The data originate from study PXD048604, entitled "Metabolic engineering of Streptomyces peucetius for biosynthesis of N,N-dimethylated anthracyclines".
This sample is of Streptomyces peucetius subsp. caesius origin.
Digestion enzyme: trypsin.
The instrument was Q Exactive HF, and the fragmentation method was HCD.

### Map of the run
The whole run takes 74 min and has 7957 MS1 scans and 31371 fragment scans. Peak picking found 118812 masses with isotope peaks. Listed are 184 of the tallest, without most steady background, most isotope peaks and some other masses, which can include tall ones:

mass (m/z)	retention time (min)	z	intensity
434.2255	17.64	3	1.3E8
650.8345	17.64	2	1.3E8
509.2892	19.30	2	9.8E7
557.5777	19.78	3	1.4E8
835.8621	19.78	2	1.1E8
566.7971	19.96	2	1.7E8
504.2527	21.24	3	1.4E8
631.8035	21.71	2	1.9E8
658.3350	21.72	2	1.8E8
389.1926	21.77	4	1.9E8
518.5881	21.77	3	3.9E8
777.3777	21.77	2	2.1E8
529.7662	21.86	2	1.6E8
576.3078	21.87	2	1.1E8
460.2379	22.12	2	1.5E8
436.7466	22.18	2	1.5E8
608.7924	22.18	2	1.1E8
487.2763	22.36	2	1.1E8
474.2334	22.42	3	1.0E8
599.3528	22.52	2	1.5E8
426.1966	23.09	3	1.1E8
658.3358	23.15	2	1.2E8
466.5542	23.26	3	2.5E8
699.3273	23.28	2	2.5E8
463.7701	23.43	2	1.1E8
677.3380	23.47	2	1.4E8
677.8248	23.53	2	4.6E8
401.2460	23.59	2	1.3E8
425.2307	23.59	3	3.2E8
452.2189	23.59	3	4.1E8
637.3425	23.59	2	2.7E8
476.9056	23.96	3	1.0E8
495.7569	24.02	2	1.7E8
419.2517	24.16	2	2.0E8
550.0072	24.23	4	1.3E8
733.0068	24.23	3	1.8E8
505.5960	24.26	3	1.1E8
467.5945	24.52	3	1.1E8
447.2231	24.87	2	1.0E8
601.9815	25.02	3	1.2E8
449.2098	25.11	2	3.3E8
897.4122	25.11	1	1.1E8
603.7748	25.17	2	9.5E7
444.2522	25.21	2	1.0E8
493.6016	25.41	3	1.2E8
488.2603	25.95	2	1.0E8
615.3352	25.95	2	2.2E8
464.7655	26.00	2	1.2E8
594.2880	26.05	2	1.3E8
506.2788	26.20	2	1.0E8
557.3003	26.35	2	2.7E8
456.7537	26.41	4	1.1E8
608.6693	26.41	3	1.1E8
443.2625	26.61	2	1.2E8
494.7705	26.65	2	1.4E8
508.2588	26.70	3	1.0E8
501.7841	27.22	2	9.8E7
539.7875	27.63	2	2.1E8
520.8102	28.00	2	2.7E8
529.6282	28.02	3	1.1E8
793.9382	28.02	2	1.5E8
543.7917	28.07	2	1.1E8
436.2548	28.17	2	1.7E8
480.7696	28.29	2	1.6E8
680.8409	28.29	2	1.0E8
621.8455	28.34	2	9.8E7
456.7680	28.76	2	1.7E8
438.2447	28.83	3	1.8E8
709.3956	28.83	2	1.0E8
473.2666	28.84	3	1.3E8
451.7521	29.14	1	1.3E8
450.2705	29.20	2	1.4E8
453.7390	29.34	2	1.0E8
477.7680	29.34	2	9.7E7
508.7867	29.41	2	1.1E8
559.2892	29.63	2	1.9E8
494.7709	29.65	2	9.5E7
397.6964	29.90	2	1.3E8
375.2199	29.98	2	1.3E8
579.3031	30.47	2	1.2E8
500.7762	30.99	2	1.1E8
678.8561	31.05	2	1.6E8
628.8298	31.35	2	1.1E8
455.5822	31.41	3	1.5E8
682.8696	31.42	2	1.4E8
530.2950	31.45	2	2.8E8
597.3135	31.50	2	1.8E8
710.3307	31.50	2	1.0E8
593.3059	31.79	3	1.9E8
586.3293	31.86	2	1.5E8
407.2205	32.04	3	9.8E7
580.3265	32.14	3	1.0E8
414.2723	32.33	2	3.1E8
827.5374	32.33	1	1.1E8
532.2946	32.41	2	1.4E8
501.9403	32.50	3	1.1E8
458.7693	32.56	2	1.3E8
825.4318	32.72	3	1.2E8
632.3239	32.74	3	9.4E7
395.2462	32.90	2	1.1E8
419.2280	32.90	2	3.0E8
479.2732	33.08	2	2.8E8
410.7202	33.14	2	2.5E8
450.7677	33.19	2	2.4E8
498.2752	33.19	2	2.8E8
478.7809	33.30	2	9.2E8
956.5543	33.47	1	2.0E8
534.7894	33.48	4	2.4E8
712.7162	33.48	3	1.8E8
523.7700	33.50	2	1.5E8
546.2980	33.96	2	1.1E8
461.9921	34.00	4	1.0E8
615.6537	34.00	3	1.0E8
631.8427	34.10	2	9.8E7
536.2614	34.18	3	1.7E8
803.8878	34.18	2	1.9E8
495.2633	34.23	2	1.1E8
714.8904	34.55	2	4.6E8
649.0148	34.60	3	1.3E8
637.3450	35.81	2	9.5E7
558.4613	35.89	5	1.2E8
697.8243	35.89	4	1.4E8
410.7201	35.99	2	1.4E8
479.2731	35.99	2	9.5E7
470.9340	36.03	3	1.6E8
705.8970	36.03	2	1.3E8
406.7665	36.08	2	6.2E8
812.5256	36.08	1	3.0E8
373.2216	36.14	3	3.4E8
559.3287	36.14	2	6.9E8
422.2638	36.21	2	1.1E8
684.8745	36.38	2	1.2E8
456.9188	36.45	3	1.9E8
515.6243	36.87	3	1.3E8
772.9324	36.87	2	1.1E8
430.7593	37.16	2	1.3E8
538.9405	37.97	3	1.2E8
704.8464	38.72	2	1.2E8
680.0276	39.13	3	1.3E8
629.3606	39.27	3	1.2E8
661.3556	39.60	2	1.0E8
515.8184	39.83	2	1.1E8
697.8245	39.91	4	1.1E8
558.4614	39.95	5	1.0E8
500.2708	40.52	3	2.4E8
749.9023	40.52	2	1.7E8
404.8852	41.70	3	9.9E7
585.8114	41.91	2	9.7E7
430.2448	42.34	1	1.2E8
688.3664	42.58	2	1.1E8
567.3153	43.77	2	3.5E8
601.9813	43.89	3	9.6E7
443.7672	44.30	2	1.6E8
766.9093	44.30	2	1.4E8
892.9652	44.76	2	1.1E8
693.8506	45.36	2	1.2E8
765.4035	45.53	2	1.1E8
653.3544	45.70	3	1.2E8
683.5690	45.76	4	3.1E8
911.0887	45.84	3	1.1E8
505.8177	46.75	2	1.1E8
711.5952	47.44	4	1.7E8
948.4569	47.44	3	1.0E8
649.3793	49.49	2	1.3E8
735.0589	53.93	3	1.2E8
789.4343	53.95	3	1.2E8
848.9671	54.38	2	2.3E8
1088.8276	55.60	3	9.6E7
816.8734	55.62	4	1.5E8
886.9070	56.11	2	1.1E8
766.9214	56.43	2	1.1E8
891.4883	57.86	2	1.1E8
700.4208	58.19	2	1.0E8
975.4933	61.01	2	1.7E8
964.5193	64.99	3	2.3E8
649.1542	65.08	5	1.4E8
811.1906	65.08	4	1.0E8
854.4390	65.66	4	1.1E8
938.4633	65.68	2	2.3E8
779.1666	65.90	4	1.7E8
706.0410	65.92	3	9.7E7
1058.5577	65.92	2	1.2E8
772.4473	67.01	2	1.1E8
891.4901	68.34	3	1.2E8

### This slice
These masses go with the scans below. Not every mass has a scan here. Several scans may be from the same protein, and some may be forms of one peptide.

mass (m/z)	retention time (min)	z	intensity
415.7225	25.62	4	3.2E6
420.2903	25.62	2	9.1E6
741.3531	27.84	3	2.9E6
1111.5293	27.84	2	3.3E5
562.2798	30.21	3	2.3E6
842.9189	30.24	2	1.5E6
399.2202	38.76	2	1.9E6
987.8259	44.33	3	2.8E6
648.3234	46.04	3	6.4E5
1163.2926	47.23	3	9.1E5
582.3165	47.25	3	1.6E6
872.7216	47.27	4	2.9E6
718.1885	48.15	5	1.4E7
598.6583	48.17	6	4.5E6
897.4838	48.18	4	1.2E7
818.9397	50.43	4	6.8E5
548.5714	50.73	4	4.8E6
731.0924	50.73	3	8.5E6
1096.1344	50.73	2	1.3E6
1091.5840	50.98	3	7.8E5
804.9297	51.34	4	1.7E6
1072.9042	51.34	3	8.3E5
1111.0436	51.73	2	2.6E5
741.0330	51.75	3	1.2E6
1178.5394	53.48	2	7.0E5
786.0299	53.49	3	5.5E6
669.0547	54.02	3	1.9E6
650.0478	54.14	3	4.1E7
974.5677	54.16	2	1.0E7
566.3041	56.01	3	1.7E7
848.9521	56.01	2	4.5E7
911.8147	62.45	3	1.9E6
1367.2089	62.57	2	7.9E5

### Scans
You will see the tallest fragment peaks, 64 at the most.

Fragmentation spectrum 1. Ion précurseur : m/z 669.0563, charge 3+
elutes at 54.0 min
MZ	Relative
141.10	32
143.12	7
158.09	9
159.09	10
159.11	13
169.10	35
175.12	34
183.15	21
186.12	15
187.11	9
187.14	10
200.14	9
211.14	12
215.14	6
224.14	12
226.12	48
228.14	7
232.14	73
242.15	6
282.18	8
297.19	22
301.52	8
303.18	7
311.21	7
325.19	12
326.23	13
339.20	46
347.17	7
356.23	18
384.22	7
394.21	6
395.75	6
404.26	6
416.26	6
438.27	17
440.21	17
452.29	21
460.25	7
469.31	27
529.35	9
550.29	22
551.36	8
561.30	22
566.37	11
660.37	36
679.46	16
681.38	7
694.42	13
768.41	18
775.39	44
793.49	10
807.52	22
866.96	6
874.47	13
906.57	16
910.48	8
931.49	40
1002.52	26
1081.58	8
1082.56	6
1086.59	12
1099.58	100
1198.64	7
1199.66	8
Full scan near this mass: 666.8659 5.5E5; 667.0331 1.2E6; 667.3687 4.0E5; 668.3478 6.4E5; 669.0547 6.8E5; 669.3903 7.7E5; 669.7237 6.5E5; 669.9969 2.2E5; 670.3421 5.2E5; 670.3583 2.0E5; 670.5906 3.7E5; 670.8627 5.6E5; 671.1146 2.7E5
Best hit: (+57.02)-IGKLPIQVPAGVDVTIDGR
ID confidence: 0.70
Also possible: n/a
From: Large ribosomal subunit protein uL6 (rplF, A0ABY6IA43), if the peptide is right
Peak assignments: y1 (175.12), y2 (232.14), y3 (347.17), y4 (460.25), y5 (561.30), y6 (660.37), y7 (775.39), y8 (874.47), y9 (931.49), y10 (1002.52), y11 (1099.58), y11 2+ (550.29), y12 (1198.64), b2 (228.14), b3 (356.23), b4 (469.31), b5 (566.37), b6 (679.46), b7 (807.52), b7 2+ (404.26), b8 (906.57), y1-NH3 (158.09), y11-H2O (1081.58), y11-NH3 (1082.56), b3-NH3 (339.20), b4-NH3 (452.29), b7-NH3 2+ (395.75), a1 (143.12), a2 (200.14), internal PA-CO (141.10), internal PA (169.10), internal LP-CO (183.15), internal GK (186.12), internal TI-CO (187.14), internal LP (211.14), internal TI (215.14), internal PAG (226.12), internal IQ (242.15), internal QVP (325.19), internal PIQV (438.27), internal PAGVD (440.21)

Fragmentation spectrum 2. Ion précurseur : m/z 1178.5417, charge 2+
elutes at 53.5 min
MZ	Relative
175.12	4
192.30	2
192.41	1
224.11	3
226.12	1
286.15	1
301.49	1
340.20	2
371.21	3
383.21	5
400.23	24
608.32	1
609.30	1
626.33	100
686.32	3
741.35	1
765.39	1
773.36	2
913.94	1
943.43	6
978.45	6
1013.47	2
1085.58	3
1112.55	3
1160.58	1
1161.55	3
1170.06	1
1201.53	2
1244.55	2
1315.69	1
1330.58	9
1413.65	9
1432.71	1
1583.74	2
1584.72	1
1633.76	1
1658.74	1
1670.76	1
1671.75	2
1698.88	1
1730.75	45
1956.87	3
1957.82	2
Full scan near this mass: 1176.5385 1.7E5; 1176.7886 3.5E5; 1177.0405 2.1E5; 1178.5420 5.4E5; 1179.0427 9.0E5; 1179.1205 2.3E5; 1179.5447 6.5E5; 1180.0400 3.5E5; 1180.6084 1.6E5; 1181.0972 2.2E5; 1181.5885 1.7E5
Best hit: VWDERSPLEWDMADPEPAGR
ID confidence: 0.99
Also possible: n/a
Peak assignments: y1 (175.12), y4 (400.23), y6 (626.33), y7 (741.35), y9 (943.43), y11 (1244.55), y14 (1583.74), y15 (1670.76), y16 2+ (913.94), y17 2+ (978.45), b2 (286.15), b5 (686.32), b6 (773.36), b9 (1112.55), b11 (1413.65), b14 (1730.75), b16 (1956.87), y4-NH3 (383.21), y6-H2O (608.32), y6-NH3 (609.30), internal PAG (226.12)

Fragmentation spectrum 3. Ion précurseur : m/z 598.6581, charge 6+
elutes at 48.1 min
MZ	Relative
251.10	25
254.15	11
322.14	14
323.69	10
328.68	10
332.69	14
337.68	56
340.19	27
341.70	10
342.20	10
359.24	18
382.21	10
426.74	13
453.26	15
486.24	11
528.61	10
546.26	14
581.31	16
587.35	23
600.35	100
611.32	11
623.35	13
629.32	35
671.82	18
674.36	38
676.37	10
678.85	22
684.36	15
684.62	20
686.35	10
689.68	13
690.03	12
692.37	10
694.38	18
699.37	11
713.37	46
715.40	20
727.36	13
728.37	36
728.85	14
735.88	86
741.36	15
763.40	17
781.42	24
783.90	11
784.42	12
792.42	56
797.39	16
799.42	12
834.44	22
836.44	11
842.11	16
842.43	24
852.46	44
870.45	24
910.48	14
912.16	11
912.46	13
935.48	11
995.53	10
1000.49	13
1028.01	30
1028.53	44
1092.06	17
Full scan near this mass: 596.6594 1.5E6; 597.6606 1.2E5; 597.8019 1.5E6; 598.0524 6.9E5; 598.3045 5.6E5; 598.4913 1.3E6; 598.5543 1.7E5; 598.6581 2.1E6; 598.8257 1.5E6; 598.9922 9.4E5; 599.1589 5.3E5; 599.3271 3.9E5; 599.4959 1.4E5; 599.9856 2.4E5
Best hit: GTLTHTVAAPIEIVKGEEGVLNVTRPNDERQNK isolated at M+1
ID confidence: 0.90
Also possible: n/a
From: Large ribosomal subunit protein uL6 (rplF, A0ABY6IA43)
Peak assignments: y5 (674.36), y5 2+ (337.68), y8 (1000.49), y10 2+ (629.32), y11 2+ (678.85), y12 2+ (735.88), y13 2+ (792.42), y13 3+ (528.61), y15 2+ (870.45), y18 2+ (1028.01), y19 2+ (1092.06), y19 3+ (728.37), y22 3+ (842.11), y24 3+ (912.16), b6 (611.32), b8 (781.42), b9 (852.46), b9 2+ (426.74), y5-H2O 2+ (328.68), y12-NH3 2+ (727.36), y13-NH3 2+ (783.90), b3-H2O (254.15), b7-H2O (692.37), b8-H2O (763.40), b8-H2O 2+ (382.21), b9-H2O (834.44), internal PIE (340.19)

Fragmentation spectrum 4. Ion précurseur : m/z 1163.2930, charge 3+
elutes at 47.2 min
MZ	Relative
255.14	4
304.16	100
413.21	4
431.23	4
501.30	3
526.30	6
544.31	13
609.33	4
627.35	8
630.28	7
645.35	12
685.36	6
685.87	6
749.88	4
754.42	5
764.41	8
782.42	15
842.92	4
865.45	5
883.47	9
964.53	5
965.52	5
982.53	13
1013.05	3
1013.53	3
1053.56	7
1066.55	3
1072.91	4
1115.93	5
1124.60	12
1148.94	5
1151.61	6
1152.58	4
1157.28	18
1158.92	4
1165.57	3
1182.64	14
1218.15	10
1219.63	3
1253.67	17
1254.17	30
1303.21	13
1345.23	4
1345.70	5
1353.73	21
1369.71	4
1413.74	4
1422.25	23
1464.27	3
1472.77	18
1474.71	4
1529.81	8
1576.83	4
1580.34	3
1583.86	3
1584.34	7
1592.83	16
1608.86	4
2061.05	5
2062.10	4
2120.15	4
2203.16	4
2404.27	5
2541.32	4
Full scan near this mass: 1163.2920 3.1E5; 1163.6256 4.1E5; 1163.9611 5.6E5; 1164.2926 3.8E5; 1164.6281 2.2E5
Best hit: GSKGTLTHTVAAPIEIVKGEEGVLNVTRPNDER
ID confidence: 0.90
Also possible: n/a
From: Large ribosomal subunit protein uL6 (rplF, A0ABY6IA43)
Peak assignments: y2 (304.16), y5 (630.28), y12 (1369.71), y12 2+ (685.36), y13 2+ (749.88), y15 2+ (842.92), y18 2+ (1013.05), y21 2+ (1182.64), y22 2+ (1218.15), y23 2+ (1253.67), y24 2+ (1303.21), y25 2+ (1353.73), y26 2+ (1422.25), y27 2+ (1472.77), b5 (431.23), b6 (544.31), b7 (645.35), b8 (782.42), b9 (883.47), b10 (982.53), b11 (1053.56), b12 (1124.60), b31 2+ (1592.83), y25-NH3 2+ (1345.23), y26-NH3 2+ (1413.74), y27-NH3 2+ (1464.27), b3-H2O (255.14), b5-H2O (413.21), b6-H2O (526.30), b7-H2O (627.35), b8-H2O (764.41), b9-H2O (865.45), b10-H2O (964.53), b10-NH3 (965.52), b31-H2O 2+ (1583.86), b31-NH3 2+ (1584.34), a8 (754.42), precursor-H2O 3+ (1157.28), y12 2+ 13C (685.87), y23 2+ 13C (1254.17)

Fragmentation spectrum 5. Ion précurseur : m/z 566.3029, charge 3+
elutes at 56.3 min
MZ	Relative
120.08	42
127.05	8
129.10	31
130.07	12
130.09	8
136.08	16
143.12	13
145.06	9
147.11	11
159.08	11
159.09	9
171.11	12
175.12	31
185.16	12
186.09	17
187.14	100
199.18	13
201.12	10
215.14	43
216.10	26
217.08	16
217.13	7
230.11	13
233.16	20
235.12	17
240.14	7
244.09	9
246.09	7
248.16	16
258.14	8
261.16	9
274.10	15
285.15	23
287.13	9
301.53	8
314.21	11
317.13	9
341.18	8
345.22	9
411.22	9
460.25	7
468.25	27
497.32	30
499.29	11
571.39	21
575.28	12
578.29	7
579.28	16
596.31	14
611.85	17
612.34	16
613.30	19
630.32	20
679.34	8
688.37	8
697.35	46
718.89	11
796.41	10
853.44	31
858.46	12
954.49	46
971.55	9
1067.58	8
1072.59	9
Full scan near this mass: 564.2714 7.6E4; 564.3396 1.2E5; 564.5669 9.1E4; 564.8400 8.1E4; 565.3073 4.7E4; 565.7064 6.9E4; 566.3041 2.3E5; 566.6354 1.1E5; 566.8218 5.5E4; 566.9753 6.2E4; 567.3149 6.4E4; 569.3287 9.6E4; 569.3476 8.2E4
Best hit: TLVANMITGVTQGYTK
ID confidence: 0.99
Also possible: n/a
From: Large ribosomal subunit protein uL6 (rplF, A0ABY6IA43)
Peak assignments: y1 (147.11), y2 (248.16), y3 (411.22), y4 (468.25), y6 (697.35), y8 (853.44), y9 (954.49), b2 (215.14), b3 (314.21), b5 (499.29), b6 (630.32), y1-H2O (129.10), y1-NH3 (130.09), y5-H2O (578.29), y5-NH3 (579.28), y6-H2O (679.34), b6-NH3 (613.30), a2 (187.14), internal VA-CO (143.12), internal TG (159.08), internal VA (171.11), internal AN (186.09), internal VT (201.12), internal TQ (230.11), internal TGV-H2O (240.14), internal NM (246.09), internal TGV (258.14), internal VAN (285.15), internal TQG (287.13), internal ANM (317.13), immonium Y (136.08)

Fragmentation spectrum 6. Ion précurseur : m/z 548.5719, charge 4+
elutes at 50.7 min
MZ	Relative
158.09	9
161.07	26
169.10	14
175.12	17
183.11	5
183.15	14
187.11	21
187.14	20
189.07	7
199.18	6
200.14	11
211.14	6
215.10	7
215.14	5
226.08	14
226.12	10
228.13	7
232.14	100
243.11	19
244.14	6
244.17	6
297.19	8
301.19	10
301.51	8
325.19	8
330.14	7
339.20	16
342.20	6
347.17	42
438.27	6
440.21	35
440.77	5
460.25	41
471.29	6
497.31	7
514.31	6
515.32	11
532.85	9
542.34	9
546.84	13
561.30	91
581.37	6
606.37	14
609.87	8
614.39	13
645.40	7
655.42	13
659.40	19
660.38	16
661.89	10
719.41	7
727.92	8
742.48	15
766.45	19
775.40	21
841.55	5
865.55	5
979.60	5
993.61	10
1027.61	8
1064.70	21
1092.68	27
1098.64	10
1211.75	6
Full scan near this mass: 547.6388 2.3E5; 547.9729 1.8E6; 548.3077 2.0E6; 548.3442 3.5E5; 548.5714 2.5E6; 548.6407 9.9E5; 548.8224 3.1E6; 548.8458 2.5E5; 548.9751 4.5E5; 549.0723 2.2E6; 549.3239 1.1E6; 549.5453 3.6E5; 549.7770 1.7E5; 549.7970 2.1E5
Best hit: SRIGKLPIQVPAGVDVTIDGR
ID confidence: 0.99
Also possible: n/a
From: Large ribosomal subunit protein uL6 (rplF, A0ABY6IA43)
Peak assignments: y1 (175.12), y2 (232.14), y3 (347.17), y4 (460.25), y5 (561.30), y7 (775.40), b2 (244.14), b5 (542.34), b6 (655.42), b9 (993.61), b9 2+ (497.31), b10 (1092.68), b10 2+ (546.84), b13 2+ (659.40), b15 2+ (766.45), y1-NH3 (158.09), y3-NH3 (330.14), a10 (1064.70), internal PA (169.10), internal LP-CO (183.15), internal VD-CO (187.11), internal TI-CO (187.14), internal QV-CO (200.14), internal LP (211.14), internal VD (215.10), internal TI (215.14), internal PAG (226.12), internal QV (228.13), internal QVP (325.19), internal PIQ (339.20), internal PIQV (438.27), internal PAGVD (440.21)
Further peaks fit a co-eluting peptide: GMNQLADAVKVTLGPK [z=3] - b2 (189.07), y2 (244.17), y3 (301.19), y5 (515.32), y6 (614.39), y7 (742.48), y8 (841.55), y10 (1027.61)

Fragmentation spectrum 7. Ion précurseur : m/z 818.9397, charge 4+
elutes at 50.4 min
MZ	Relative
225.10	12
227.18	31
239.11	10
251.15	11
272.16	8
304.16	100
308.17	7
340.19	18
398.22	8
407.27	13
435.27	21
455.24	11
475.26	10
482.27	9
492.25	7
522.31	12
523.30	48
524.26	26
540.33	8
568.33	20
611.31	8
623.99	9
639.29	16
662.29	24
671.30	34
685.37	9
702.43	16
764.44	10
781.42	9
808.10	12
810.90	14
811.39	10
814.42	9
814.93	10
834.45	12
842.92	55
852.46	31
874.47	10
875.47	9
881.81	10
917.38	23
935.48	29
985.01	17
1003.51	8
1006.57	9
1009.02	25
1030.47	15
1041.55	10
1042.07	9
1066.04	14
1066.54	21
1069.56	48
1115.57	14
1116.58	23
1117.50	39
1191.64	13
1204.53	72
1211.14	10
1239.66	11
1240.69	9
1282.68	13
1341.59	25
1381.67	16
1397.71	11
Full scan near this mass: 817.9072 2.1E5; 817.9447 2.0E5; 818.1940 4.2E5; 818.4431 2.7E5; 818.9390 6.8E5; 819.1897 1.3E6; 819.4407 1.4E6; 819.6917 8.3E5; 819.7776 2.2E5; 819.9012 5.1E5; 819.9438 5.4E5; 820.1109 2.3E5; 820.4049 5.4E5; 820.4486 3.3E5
Best hit: GTLTHTVAAPIEIVK(+57.02)GEEGVLNVTRPNDER
ID confidence: 0.40
Also possible: n/a
From: Large ribosomal subunit protein uL6 (rplF, A0ABY6IA43), if the peptide is right
Peak assignments: y2 (304.16), y12 2+ (685.37), y15 2+ (842.92), y16 2+ (935.48), y16 3+ (623.99), y17 2+ (985.01), y18 2+ (1041.55), y21 2+ (1211.14), b3 (272.16), b6 (611.31), b8 (781.42), b9 (852.46), b10 2+ (475.26), b12 (1191.64), b5-H2O (492.25), b9-H2O (834.45), internal PIE (340.19)

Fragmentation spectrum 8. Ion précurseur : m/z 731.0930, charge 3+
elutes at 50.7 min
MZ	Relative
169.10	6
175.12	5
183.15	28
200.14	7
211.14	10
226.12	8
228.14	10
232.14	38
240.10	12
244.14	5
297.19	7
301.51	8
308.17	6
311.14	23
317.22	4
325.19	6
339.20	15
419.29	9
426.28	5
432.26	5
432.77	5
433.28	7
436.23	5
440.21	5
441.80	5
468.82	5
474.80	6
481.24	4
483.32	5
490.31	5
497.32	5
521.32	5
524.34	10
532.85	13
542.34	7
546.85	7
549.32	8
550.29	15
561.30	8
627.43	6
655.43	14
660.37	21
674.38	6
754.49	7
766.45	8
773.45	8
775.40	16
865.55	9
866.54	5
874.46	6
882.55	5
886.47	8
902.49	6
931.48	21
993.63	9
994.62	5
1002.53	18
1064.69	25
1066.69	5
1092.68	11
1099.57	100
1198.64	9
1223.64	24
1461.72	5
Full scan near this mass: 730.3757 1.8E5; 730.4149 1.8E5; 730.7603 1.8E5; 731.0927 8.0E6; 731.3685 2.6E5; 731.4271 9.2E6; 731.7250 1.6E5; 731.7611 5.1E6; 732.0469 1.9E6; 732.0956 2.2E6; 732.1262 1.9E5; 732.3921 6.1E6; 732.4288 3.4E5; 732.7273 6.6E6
The same neutral mass as scan 6, in a different charge state and at about the same time. Shared peaks include that scan's b9 2+, b10, b10 2+, b15 2+, y1, y2, y5 and y7.
Best hit: SRIGKLPIQVPAGVDVTIDGR
ID confidence: 0.99
Also possible: n/a
From: Large ribosomal subunit protein uL6 (rplF, A0ABY6IA43)
Peak assignments: y1 (175.12), y2 (232.14), y5 (561.30), y6 (660.37), y7 (775.40), y8 (874.46), y9 (931.48), y10 (1002.53), y11 (1099.57), y11 2+ (550.29), y12 (1198.64), b2 (244.14), b5 (542.34), b6 (655.43), b8 (865.55), b8 2+ (433.28), b9 (993.63), b9 2+ (497.32), b10 (1092.68), b10 2+ (546.85), b15 2+ (766.45), a6 (627.43), a10 (1064.69), internal PA (169.10), internal LP-CO (183.15), internal QV-CO (200.14), internal LP (211.14), internal PAG (226.12), internal QV (228.14), internal QVP (325.19), internal PIQ (339.20), internal PAGVD (440.21)

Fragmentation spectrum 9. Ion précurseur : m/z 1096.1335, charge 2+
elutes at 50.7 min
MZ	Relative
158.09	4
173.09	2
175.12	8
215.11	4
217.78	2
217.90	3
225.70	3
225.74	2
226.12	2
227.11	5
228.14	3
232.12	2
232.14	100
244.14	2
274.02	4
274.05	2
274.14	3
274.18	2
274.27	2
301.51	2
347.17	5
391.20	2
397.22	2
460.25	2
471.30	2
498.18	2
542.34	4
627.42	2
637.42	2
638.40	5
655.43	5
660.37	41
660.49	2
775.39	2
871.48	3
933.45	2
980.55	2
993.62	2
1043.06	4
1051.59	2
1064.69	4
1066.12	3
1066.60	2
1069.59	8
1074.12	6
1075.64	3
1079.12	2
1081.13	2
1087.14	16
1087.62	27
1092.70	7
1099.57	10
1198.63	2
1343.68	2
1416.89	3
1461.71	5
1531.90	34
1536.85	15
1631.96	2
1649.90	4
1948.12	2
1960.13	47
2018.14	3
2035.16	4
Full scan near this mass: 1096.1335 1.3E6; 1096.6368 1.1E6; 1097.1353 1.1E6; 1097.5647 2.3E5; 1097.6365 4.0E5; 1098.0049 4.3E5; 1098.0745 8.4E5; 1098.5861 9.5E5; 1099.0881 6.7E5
Same neutral mass as scan 8, at another charge and at about the same time. The peaks in common include scan 8's b9, b10, y1, y2, y6, y7, y11 and y12.
Best hit: SRIGKLPIQVPAGVDVTIDGR
ID confidence: 0.99
Also possible: n/a
From: Large ribosomal subunit protein uL6 (rplF, A0ABY6IA43)
Peak assignments: y1 (175.12), y2 (232.14), y3 (347.17), y4 (460.25), y6 (660.37), y7 (775.39), y11 (1099.57), y12 (1198.63), y15 (1536.85), y16 (1649.90), y19 (1948.12), b2 (244.14), b5 (542.34), b6 (655.43), b9 (993.62), b10 (1092.70), b14 (1416.89), b15 (1531.90), b19 (1960.13), b19 2+ (980.55), y1-NH3 (158.09), y2-NH3 (215.11), b2-NH3 (227.11), b4-NH3 (397.22), b6-H2O (637.42), b6-NH3 (638.40), b10-NH3 (1075.64), a10 (1064.69), precursor-H2O 2+ (1087.14), precursor-NH3 2+ (1087.62), internal PAG (226.12), internal QV (228.14)

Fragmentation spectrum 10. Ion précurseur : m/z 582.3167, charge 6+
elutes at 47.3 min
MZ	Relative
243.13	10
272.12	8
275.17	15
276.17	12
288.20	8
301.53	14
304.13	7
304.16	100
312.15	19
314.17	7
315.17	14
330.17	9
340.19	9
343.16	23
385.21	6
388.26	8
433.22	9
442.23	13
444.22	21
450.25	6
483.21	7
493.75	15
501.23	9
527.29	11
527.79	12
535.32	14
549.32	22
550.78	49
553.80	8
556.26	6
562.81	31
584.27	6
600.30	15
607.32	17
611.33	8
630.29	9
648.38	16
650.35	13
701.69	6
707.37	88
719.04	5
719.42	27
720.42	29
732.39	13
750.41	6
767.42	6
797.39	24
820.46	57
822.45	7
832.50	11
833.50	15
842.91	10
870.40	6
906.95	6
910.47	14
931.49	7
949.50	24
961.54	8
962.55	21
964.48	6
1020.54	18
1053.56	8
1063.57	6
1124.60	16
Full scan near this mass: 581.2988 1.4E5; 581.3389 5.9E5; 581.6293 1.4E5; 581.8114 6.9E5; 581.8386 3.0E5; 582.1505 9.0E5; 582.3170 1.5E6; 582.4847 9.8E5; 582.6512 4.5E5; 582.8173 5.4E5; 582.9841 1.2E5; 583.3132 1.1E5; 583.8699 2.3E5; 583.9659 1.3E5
Best hit: GSKGTLTHTVAAPIEIVKGEEGVLNVTRPNDER isolated at M+1
ID confidence: 0.90
Also possible: n/a
From: Large ribosomal subunit protein uL6 (rplF, A0ABY6IA43)
Peak assignments: y2 (304.16), y5 (630.29), y7 2+ (444.22), y8 2+ (493.75), y9 2+ (550.78), y10 2+ (607.32), y15 2+ (842.91), y16 2+ (906.95), b9 2+ (442.23), b11 (1053.56), b11 2+ (527.29), b12 (1124.60), b12 2+ (562.81), b13 2+ (611.33), b15 2+ (732.39), y7-NH3 (870.40), b9-H2O 2+ (433.22), b12-H2O 2+ (553.80), internal KGE (315.17), internal PIE (340.19), b11 2+ 13C (527.79)

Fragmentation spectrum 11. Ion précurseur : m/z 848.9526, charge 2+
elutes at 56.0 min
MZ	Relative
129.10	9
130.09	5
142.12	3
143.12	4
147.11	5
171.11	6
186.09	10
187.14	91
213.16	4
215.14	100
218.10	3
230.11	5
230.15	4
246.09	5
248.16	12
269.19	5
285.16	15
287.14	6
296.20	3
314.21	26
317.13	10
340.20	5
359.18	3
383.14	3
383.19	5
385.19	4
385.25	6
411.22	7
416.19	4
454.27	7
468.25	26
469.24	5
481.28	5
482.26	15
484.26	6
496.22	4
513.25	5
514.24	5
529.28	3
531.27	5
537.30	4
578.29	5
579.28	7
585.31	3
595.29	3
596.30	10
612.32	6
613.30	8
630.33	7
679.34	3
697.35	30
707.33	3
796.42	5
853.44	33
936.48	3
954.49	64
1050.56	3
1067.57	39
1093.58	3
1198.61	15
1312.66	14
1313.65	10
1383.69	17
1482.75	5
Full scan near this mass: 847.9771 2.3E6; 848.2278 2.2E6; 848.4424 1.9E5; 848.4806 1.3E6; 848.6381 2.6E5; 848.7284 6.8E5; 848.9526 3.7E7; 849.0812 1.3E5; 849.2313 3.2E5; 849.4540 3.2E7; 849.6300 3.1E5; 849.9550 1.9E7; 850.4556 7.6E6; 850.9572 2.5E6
Same neutral mass as scan 5, at another charge and at about the same time. Shared peaks include scan 5's b6, y1, y2, y3, y4, y6, y8 and y9.
Best hit: TLVANMITGVTQGYTK
ID confidence: 0.99
Also possible: n/a
From: Large ribosomal subunit protein uL6 (rplF, A0ABY6IA43)
Peak assignments: y1 (147.11), y2 (248.16), y3 (411.22), y4 (468.25), y5 (596.30), y6 (697.35), y7 (796.42), y8 (853.44), y9 (954.49), y10 (1067.57), y11 (1198.61), y12 (1312.66), y13 (1383.69), b2 (215.14), b3 (314.21), b4 (385.25), b6 (630.33), y1-H2O (129.10), y1-NH3 (130.09), y2-H2O (230.15), y5-H2O (578.29), y5-NH3 (579.28), y6-H2O (679.34), y9-H2O (936.48), b3-H2O (296.20), b5-H2O (481.28), b5-NH3 (482.26), b6-H2O (612.32), b6-NH3 (613.30), a2 (187.14), internal VA-CO (143.12), internal VA (171.11), internal AN (186.09), internal LV (213.16), internal NM-CO (218.10), internal TQ (230.11), internal NM (246.09), internal VAN (285.16), internal TQG (287.14), internal ANM (317.13), internal NMI (359.18), internal VANM (416.19)

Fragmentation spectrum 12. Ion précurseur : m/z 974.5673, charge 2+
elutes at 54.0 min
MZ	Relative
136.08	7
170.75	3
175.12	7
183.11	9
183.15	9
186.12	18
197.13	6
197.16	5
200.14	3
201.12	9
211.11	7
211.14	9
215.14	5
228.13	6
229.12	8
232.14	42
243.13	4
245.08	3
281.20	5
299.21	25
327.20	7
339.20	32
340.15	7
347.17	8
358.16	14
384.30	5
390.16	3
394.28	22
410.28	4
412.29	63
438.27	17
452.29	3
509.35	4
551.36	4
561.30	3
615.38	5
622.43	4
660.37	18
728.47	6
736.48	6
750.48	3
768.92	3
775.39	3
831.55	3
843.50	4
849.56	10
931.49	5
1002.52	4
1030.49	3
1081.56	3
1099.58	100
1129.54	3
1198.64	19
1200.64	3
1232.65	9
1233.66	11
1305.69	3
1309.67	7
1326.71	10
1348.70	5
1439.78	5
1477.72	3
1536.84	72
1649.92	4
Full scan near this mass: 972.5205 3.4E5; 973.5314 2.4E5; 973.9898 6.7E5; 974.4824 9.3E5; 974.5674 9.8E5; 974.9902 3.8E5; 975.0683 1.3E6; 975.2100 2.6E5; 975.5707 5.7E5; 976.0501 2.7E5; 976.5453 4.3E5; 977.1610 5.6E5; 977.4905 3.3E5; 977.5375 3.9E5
Compared with scan 9, the neutral mass is about 243.13 Da lighter. Recurring here: that scan's y2, y3, y6, y7, y11, y12, y15 and y16. Shifted by that mass: scan 9's b5 to 299.21 (b3 here), b6 to 412.29 (b4 here), b9 to 750.48 (b7 here), b10 to 849.56 (b8 here).
Best hit: IGKLPIQVPAGVDVTIDGR
ID confidence: 0.99
Also possible: n/a
From: Large ribosomal subunit protein uL6 (rplF, A0ABY6IA43)
Peak assignments: y1 (175.12), y2 (232.14), y3 (347.17), y5 (561.30), y6 (660.37), y7 (775.39), y9 (931.49), y10 (1002.52), y11 (1099.58), y12 (1198.64), y13 (1326.71), y14 (1439.78), y15 (1536.84), y15 2+ (768.92), y16 (1649.92), b3 (299.21), b4 (412.29), b5 (509.35), b6 (622.43), b7 (750.48), b8 (849.56), y11-H2O (1081.56), y13-NH3 (1309.67), b3-H2O (281.20), b4-H2O (394.28), b8-H2O (831.55), a4 (384.30), internal VT-H2O (183.11), internal LP-CO (183.15), internal GK (186.12), internal VP (197.13), internal QV-CO (200.14), internal VT (201.12), internal LP (211.14), internal TI (215.14), internal QV (228.13), internal ID (229.12), internal PIQ (339.20), internal PIQV (438.27), internal LPIQ (452.29)

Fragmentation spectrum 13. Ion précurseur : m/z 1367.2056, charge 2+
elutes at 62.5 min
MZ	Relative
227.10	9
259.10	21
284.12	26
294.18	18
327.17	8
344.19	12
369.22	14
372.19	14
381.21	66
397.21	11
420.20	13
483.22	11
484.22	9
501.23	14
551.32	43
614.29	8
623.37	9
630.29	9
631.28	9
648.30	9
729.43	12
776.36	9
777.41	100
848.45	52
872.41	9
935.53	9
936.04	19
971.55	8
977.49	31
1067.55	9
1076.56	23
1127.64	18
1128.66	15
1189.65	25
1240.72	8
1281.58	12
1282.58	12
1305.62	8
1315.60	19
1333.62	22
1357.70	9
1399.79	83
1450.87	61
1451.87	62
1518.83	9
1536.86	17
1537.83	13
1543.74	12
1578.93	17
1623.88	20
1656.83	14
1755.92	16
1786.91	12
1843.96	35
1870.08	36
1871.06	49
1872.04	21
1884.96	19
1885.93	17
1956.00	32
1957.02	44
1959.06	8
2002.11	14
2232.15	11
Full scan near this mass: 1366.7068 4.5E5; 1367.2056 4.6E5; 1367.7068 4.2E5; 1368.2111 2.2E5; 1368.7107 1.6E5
Best hit: GSNLEFQLGYSHPILVEAPEGISFK isolated at M+1
ID confidence: 0.99
Also possible: n/a
From: Large ribosomal subunit protein uL6 (rplF, A0ABY6IA43)
Peak assignments: y2 (294.18), y3 (381.21), y5 (551.32), y7 (777.41), y8 (848.45), y9 (977.49), y10 (1076.56), y11 (1189.65), y13 (1399.79), y14 (1536.86), y15 (1623.88), y17 (1843.96), y18 (1957.02), y20 (2232.15), b3 (259.10), b4 (372.19), b5 (501.23), b6 (648.30), b7 (776.36), b12 (1333.62), b14 (1543.74), b15 (1656.83), b16 (1755.92), b17 (1884.96), b18 (1956.00), y14-H2O (1518.83), b5-H2O (483.22), b6-H2O (630.29), b6-NH3 (631.28), b8-NH3 (872.41), b12-H2O (1315.60), a4 (344.19), a12 (1305.62), precursor-H2O 2+ (1357.70), internal PE (227.10), internal PEG (284.12), internal VEAP (397.21), internal PILVEA (623.37)

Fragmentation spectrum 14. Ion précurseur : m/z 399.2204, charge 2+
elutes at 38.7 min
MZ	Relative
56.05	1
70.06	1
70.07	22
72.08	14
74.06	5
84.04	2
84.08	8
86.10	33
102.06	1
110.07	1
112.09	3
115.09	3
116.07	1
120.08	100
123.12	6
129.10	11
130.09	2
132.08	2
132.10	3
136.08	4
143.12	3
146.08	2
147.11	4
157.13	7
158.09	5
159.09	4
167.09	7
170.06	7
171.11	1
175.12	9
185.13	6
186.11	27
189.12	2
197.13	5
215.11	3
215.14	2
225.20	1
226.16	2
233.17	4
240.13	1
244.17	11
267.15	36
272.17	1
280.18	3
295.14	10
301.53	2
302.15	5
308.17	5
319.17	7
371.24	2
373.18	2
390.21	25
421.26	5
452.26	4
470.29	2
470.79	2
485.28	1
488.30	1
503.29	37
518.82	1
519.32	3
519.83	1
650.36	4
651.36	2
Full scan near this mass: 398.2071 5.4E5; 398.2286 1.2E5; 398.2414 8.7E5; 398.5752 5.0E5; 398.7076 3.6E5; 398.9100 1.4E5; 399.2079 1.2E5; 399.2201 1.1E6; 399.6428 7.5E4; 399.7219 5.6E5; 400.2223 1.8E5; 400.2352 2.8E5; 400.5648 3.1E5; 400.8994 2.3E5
Best hit: FFLASGR
ID confidence: 0.95
Also possible: n/a
From: PQQ-like beta-propeller repeat protein (OGH68_14540, A0ABY6I6F0)
Peak assignments: y1 (175.12), y3 (319.17), y4 (390.21), y5 (503.29), y6 (650.36), b2 (295.14), y1-NH3 (158.09), y2-NH3 (215.11), y3-NH3 (302.15), y4-NH3 (373.18), y5-H2O (485.28), a2 (267.15), internal LA-CO (157.13), internal LA (185.13), immonium L/I (86.10), immonium R-NH3 (112.09), immonium F (120.08)

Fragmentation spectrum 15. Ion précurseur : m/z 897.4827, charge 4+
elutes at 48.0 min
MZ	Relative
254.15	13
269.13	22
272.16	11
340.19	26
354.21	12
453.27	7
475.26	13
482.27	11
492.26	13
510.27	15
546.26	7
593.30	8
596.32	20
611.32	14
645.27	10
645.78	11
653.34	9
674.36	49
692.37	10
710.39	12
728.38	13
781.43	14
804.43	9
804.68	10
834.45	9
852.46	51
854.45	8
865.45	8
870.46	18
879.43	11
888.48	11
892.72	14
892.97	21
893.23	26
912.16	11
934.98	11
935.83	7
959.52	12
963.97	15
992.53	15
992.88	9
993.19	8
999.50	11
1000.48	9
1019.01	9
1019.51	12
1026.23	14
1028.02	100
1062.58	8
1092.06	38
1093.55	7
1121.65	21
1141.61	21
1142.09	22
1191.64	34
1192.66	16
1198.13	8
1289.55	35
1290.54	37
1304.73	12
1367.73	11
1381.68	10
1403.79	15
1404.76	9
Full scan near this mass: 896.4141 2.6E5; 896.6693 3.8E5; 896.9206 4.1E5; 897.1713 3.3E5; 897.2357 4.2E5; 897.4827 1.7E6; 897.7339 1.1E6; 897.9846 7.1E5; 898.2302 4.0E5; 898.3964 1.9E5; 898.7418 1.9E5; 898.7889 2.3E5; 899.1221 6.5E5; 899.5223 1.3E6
Best hit: GTLTHTVAAPIEIVKGEEGVLNVTRPNDERQNK isolated at M+1
ID confidence: 0.99
Also possible: n/a
From: Large ribosomal subunit protein uL6 (rplF, A0ABY6IA43)
Peak assignments: y5 (674.36), y8 (1000.48), y15 2+ (870.46), y16 2+ (934.98), y17 2+ (999.50), y18 2+ (1028.02), y19 2+ (1092.06), y19 3+ (728.38), y20 2+ (1141.61), y21 2+ (1198.13), y24 2+ (1367.73), y24 3+ (912.16), y25 3+ (935.83), y26 3+ (959.52), y27 3+ (992.53), y28 3+ (1026.23), b3 (272.16), b5 (510.27), b6 (611.32), b7 (710.39), b8 (781.43), b9 (852.46), b10 2+ (475.26), b11 (1062.58), b12 (1191.64), b12 2+ (596.32), b13 (1304.73), b14 (1403.79), y18-H2O 2+ (1019.01), y18-NH3 2+ (1019.51), b3-H2O (254.15), b5-H2O (492.26), b6-H2O (593.30), b7-H2O (692.37), b9-H2O (834.45), a5 (482.27), precursor-H2O 4+ (892.72), precursor-NH3 4+ (892.97), internal PIE (340.19), precursor-NH3 4+ 13C (893.23)

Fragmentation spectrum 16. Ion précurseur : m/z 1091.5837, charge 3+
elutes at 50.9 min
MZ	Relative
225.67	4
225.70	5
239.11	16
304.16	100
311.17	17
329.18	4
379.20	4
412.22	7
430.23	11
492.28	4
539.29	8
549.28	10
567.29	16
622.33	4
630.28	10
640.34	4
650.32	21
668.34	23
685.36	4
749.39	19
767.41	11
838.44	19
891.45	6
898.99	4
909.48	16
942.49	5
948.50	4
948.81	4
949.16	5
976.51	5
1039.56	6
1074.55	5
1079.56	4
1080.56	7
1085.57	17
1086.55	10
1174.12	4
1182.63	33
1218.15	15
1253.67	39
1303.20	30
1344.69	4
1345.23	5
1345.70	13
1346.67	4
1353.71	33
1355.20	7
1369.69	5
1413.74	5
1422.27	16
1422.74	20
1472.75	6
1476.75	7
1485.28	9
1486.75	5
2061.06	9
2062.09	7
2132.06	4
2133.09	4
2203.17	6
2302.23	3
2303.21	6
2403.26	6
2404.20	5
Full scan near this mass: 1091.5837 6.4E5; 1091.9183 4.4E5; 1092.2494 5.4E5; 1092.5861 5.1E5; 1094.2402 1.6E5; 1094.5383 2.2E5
Best hit: (+57.02)-GTLTHTVAAPIEIVKGEEGVLNVTRPNDER
ID confidence: 0.40
Also possible: n/a
From: Large ribosomal subunit protein uL6 (rplF, A0ABY6IA43), if the peptide is right
Peak assignments: y2 (304.16), y5 (630.28), y12 2+ (685.36), y21 2+ (1182.63), y22 2+ (1218.15), y23 2+ (1253.67), y24 2+ (1303.20), y25 2+ (1353.71), y26 2+ (1422.27), b3 (329.18), b4 (430.23), b5 (567.29), b6 (668.34), b7 (767.41), b8 (838.44), b9 (909.48), b28 2+ (1485.28), y21-NH3 2+ (1174.12), y26-NH3 2+ (1413.74), b3-H2O (311.17), b4-H2O (412.22), b5-H2O (549.28), b6-H2O (650.32), b7-H2O (749.39), a5 (539.29), a6 (640.34), precursor-H2O 3+ (1085.57), internal TH (239.11)

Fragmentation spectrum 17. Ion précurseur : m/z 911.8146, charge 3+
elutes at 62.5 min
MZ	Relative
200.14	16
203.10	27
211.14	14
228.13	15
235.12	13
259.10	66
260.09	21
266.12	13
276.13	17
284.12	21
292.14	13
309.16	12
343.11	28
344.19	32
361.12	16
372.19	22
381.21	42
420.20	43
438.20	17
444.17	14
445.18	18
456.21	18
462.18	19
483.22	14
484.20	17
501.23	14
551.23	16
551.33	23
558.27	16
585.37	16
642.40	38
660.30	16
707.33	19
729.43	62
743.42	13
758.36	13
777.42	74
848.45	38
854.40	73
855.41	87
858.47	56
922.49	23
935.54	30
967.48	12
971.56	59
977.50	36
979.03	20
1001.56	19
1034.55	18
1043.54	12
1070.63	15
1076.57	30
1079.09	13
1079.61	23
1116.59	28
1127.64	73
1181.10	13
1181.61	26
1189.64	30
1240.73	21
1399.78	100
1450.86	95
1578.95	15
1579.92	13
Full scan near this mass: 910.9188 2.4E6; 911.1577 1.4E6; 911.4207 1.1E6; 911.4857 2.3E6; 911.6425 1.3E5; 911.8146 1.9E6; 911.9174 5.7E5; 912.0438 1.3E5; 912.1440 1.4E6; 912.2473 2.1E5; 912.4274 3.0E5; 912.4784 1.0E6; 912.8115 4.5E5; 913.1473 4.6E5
Best hit: GSNLEFQLGYSHPILVEAPEGISFK isolated at M+1
ID confidence: 0.90
Also possible: n/a
From: Large ribosomal subunit protein uL6 (rplF, A0ABY6IA43)
Peak assignments: y3 (381.21), y5 (551.33), y7 (777.42), y8 (848.45), y9 (977.50), y10 (1076.57), y11 (1189.64), y13 (1399.78), y17 2+ (922.49), y18 2+ (979.03), y20 2+ (1116.59), y21 2+ (1181.10), b3 (259.10), b4 (372.19), b5 (501.23), y19-NH3 2+ (1034.55), b5-H2O (483.22), b5-NH3 (484.20), b7-H2O (758.36), b13-NH3 2+ (707.33), a4 (344.19), internal PEG (284.12), internal GYSH (445.18), y21 2+ 13C (1181.61)

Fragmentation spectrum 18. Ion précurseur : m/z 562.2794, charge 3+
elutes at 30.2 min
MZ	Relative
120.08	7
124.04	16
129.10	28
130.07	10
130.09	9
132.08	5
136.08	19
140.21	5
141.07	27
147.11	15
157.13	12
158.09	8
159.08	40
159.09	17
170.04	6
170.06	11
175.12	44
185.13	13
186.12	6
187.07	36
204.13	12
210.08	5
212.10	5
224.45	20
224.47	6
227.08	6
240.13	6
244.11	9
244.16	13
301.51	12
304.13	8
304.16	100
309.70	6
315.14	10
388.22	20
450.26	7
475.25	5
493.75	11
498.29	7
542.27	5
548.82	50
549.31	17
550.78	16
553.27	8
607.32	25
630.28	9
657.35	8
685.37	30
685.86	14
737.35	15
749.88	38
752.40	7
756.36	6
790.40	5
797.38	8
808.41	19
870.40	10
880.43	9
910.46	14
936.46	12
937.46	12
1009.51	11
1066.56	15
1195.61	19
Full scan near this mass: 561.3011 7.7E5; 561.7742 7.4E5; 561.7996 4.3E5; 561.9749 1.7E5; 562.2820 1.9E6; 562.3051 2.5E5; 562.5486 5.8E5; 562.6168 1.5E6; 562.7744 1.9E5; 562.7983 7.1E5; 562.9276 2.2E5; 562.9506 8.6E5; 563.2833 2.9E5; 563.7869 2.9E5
Relative to scan 4, the neutral mass is about 1803.04 Da lighter. Shared peaks include that scan's y2, y5, y12 2+ and y13 2+.
Best hit: GEEGVLNVTRPNDER
ID confidence: 0.99
Also possible: n/a
From: Large ribosomal subunit protein uL6 (rplF, A0ABY6IA43)
Peak assignments: y1 (175.12), y2 (304.16), y5 (630.28), y8 2+ (493.75), y9 2+ (550.78), y10 2+ (607.32), y12 2+ (685.37), y13 2+ (749.88), b2 (187.07), y1-NH3 (158.09), y7-NH3 (870.40), y9-NH3 2+ (542.27), y10-H2O (1195.61), a2 (159.08)

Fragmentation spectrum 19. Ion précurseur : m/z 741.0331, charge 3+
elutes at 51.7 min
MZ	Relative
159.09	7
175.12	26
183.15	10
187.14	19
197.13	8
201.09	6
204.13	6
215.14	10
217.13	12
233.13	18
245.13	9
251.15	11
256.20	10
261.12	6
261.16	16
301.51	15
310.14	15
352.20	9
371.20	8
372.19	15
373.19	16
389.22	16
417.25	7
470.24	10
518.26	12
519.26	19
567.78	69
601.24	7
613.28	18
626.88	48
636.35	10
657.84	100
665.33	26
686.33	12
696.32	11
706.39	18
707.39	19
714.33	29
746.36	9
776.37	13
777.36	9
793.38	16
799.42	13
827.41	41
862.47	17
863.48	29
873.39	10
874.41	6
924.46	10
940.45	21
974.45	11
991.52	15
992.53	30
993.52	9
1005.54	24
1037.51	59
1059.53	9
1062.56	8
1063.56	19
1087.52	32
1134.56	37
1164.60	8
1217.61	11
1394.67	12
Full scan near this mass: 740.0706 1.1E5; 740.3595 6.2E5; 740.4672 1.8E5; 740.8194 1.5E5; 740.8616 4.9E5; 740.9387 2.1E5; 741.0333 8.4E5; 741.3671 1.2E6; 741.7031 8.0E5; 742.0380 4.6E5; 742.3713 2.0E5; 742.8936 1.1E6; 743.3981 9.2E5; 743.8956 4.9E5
Best hit: LTTC(+57.02)THLPYPPFQFEQGGK
ID confidence: 0.99
Also possible: n/a
Peak assignments: y2 (204.13), y3 (261.16), y4 (389.22), y5 (518.26), y6 (665.33), y7 (793.38), y8 (940.45), y9 (1037.51), y9 2+ (519.26), y10 (1134.56), y10 2+ (567.78), y12 (1394.67), b2 (215.14), b6 (714.33), b7 (827.41), b8 (924.46), b9 (1087.52), y4-H2O (371.20), y4-NH3 (372.19), b2-H2O (197.13), b6-H2O (696.32), a2 (187.14), a6 (686.33), a9 (1059.53), internal PF-CO (217.13), internal PY-CO (233.13), internal PF (245.13), internal HL (251.15), internal PY (261.12), internal THL (352.20), internal PFQ (373.19), internal PPFQ (470.24), internal PFQFEQ (777.36)

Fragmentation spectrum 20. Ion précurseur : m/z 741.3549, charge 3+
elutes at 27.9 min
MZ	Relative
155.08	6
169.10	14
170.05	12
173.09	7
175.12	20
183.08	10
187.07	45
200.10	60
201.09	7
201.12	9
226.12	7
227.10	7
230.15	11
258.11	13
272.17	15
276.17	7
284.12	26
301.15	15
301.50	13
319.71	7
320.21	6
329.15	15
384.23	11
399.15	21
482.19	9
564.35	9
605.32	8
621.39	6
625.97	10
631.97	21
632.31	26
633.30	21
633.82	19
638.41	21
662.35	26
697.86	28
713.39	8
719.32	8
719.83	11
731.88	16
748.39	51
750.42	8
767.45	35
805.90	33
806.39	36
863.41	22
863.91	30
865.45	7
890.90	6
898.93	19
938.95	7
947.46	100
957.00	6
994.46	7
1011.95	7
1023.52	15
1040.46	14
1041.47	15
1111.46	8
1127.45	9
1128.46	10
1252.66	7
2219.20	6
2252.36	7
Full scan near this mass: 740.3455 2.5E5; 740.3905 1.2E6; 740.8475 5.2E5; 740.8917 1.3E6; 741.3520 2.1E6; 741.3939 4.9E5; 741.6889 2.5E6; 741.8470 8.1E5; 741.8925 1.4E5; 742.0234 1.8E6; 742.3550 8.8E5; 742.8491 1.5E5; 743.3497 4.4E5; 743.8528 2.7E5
Best hit: AAGEPADDTAGGGGAAADEPLRPR
ID confidence: 0.99
Also possible: n/a
Peak assignments: y1 (175.12), y2 (272.17), y5 (638.41), y5 2+ (319.71), y6 (767.45), y6 2+ (384.23), y12 2+ (605.32), y13 2+ (633.82), y14 2+ (662.35), y15 2+ (697.86), y16 2+ (748.39), y17 2+ (805.90), y18 2+ (863.41), y19 2+ (898.93), y20 2+ (947.46), b3 (200.10), b4 (329.15), b14 (1127.45), y5-NH3 (621.39), y6-NH3 (750.42), y7-NH3 (865.45), y20-NH3 2+ (938.95), a4 (301.15), internal TA-H2O (155.08), internal PA (169.10), internal TA (173.09), internal GE (187.07), internal EP (227.10), internal AGE (258.11), internal GEP (284.12), internal PADD (399.15), y17 2+ 13C (806.39), y18 2+ 13C (863.91), b14 13C (1128.46)

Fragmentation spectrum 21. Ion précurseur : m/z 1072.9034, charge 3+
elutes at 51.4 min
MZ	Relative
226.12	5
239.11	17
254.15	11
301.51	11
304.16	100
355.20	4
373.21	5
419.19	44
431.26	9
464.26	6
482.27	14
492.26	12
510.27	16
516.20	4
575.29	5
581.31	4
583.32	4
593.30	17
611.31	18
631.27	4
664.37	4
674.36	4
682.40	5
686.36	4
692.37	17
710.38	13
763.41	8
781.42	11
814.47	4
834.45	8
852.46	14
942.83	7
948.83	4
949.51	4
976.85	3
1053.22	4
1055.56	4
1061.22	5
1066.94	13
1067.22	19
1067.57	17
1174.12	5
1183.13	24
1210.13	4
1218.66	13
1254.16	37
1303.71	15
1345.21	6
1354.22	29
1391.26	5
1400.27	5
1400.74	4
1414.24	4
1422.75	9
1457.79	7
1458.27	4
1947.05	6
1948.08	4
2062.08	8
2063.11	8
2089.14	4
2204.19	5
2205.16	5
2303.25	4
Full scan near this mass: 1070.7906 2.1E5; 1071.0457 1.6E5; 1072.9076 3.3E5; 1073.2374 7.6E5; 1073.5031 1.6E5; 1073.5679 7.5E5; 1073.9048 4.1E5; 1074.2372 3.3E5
Best hit: GTLTHTVAAPIEIVKGEEGVLNVTRPN(+0.98)DER
ID confidence: 0.90
Also possible: n/a
From: Large ribosomal subunit protein uL6 (rplF, A0ABY6IA43)
Peak assignments: y2 (304.16), y3 (419.19), y5 (631.27), y21 2+ (1183.13), y22 2+ (1218.66), y23 2+ (1254.16), y24 2+ (1303.71), y25 2+ (1354.22), y26 2+ (1422.75), b4 (373.21), b5 (510.27), b6 (611.31), b7 (710.38), b8 (781.42), b9 (852.46), b10 (949.51), y4-H2O (516.20), y21-H2O 2+ (1174.12), y22-NH3 2+ (1210.13), y25-H2O 2+ (1345.21), y26-NH3 2+ (1414.24), b3-H2O (254.15), b4-H2O (355.20), b5-H2O (492.26), b6-H2O (593.30), b7-H2O (692.37), b8-H2O (763.41), b9-H2O (834.45), b27-NH3 2+ (1391.26), a5 (482.27), a6 (583.32), precursor-NH3 3+ (1067.22), internal TH (239.11)

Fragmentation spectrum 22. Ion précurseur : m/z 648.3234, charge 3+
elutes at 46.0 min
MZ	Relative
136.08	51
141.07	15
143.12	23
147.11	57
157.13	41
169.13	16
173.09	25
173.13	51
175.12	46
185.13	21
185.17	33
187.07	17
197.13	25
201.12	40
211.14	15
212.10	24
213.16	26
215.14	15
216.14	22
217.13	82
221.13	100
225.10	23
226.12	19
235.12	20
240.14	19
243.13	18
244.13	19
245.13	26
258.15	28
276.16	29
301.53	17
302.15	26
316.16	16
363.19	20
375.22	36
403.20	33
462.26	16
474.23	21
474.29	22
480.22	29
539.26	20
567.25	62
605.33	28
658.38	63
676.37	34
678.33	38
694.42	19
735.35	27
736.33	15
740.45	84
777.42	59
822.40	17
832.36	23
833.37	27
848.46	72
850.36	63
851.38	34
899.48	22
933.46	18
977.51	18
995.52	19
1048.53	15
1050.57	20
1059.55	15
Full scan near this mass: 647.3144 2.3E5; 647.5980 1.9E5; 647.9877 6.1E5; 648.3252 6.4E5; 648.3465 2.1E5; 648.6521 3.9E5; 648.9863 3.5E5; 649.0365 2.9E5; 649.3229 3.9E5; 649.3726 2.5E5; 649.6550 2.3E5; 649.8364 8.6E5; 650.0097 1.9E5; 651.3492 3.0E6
Best hit: GGEVHSPADPFATAMVVEK isolated at M+1
ID confidence: 0.99
Also possible: n/a
From: Amidohydrolase (OGH68_05830, A0ABY6I5K2)
Peak assignments: y1 (147.11), y2 (276.16), y3 (375.22), y4 (474.29), y5 (605.33), y6 (676.37), y7 (777.42), y8 (848.46), y9 (995.52), b5 (480.22), b6 (567.25), b8 (735.35), b9 (850.36), y2-H2O (258.15), y9-H2O (977.51), b9-H2O (832.36), a6 (539.26), internal ATA-H2O (226.12), internal ATA (244.13), internal AMV (302.15), internal PFA (316.16), internal TAMV (403.20)

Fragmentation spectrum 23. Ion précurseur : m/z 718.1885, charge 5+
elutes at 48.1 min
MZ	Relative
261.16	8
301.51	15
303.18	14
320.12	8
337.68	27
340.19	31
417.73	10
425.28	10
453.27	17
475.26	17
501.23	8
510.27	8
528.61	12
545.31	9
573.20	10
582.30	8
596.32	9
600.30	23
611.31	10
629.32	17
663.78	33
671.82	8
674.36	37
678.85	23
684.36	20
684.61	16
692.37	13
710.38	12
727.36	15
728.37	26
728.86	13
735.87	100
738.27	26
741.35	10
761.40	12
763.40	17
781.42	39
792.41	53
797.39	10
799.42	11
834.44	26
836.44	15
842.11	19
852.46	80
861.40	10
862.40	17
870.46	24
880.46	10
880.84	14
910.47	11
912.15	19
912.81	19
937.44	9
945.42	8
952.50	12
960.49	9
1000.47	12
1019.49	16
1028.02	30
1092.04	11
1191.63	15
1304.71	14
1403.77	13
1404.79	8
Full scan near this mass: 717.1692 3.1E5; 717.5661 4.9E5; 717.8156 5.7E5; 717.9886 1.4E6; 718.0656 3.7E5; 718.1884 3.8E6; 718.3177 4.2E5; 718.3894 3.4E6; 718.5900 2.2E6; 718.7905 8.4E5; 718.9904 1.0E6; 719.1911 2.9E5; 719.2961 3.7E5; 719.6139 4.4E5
Best hit: GTLTHTVAAPIEIVKGEEGVLNVTRPNDERQNK isolated at M+1
ID confidence: 0.99
Also possible: n/a
From: Large ribosomal subunit protein uL6 (rplF, A0ABY6IA43)
Peak assignments: y2 (261.16), y4 (545.31), y5 (674.36), y5 2+ (337.68), y8 (1000.47), y10 2+ (629.32), y11 2+ (678.85), y12 2+ (735.87), y13 2+ (792.41), y13 3+ (528.61), y15 2+ (870.46), y18 2+ (1028.02), y19 3+ (728.37), y20 3+ (761.40), y22 3+ (842.11), y24 3+ (912.15), b5 (510.27), b6 (611.31), b7 (710.38), b8 (781.42), b9 (852.46), b10 2+ (475.26), b12 (1191.63), b12 2+ (596.32), b13 (1304.71), b14 (1403.77), b19 2+ (952.50), y12-NH3 2+ (727.36), y18-NH3 2+ (1019.49), b7-H2O (692.37), b8-H2O (763.40), b9-H2O (834.44), b9-H2O 2+ (417.73), internal PIEI (453.27)

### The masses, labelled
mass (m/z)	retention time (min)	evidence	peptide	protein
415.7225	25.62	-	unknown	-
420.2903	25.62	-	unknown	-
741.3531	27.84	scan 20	AAGEPADDTAGGGGAAADEPLRPR	-
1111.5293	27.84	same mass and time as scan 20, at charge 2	AAGEPADDTAGGGGAAADEPLRPR	-
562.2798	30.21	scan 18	GEEGVLNVTRPNDER	rplF
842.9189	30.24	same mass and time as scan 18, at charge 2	GEEGVLNVTRPNDER	rplF
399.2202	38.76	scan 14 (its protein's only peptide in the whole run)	FFLASGR	PQQ-like beta-propeller repeat protein (A0ABY6I6F0) (rests on one peptide)
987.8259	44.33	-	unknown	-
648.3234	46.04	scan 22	GGEVHSPADPFATAMVVEK isolated at M+1	Amidohydrolase (A0ABY6I5K2)
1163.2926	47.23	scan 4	GSKGTLTHTVAAPIEIVKGEEGVLNVTRPNDER	rplF
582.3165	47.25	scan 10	GSKGTLTHTVAAPIEIVKGEEGVLNVTRPNDER isolated at M+1	rplF
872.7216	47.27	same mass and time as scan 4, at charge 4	GSKGTLTHTVAAPIEIVKGEEGVLNVTRPNDER	rplF
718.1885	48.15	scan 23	GTLTHTVAAPIEIVKGEEGVLNVTRPNDERQNK isolated at M+1	rplF
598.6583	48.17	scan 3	GTLTHTVAAPIEIVKGEEGVLNVTRPNDERQNK isolated at M+1	rplF
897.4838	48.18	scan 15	GTLTHTVAAPIEIVKGEEGVLNVTRPNDERQNK isolated at M+1	rplF
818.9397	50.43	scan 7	GTLTHTVAAPIEIVK(+57.02)GEEGVLNVTRPNDER (only a guess)	rplF, if the peptide is right
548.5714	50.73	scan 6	SRIGKLPIQVPAGVDVTIDGR	rplF
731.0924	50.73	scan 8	SRIGKLPIQVPAGVDVTIDGR	rplF
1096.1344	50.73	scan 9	SRIGKLPIQVPAGVDVTIDGR	rplF
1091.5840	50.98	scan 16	(+57.02)-GTLTHTVAAPIEIVKGEEGVLNVTRPNDER (only a guess)	rplF, if the peptide is right
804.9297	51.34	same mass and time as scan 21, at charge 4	GTLTHTVAAPIEIVKGEEGVLNVTRPN(+0.98)DER	rplF
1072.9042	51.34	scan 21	GTLTHTVAAPIEIVKGEEGVLNVTRPN(+0.98)DER	rplF
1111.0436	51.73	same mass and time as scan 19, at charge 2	LTTC(+57.02)THLPYPPFQFEQGGK	-
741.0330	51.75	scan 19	LTTC(+57.02)THLPYPPFQFEQGGK	-
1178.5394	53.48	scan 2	VWDERSPLEWDMADPEPAGR	-
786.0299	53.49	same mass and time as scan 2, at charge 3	VWDERSPLEWDMADPEPAGR	-
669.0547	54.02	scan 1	(+57.02)-IGKLPIQVPAGVDVTIDGR (uncertain)	rplF, if the peptide is right
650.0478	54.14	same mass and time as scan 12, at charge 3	IGKLPIQVPAGVDVTIDGR	rplF
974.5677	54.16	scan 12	IGKLPIQVPAGVDVTIDGR	rplF
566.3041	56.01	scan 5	TLVANMITGVTQGYTK	rplF
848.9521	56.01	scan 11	TLVANMITGVTQGYTK	rplF
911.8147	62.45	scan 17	GSNLEFQLGYSHPILVEAPEGISFK isolated at M+1	rplF
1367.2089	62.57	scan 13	GSNLEFQLGYSHPILVEAPEGISFK isolated at M+1	rplF

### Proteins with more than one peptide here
- Scans 3, 4, 5, 6, 8, 9, 10, 11, 12, 13, 15, 17, 18, 21 and 23: 8 peptides of Large ribosomal subunit protein uL6 (rplF, A0ABY6IA43). These scans cover residues 2-22, 28-63, 71-86 and 101-125 of its 179 residues. Scans 1, 7 and 16 may belong here too.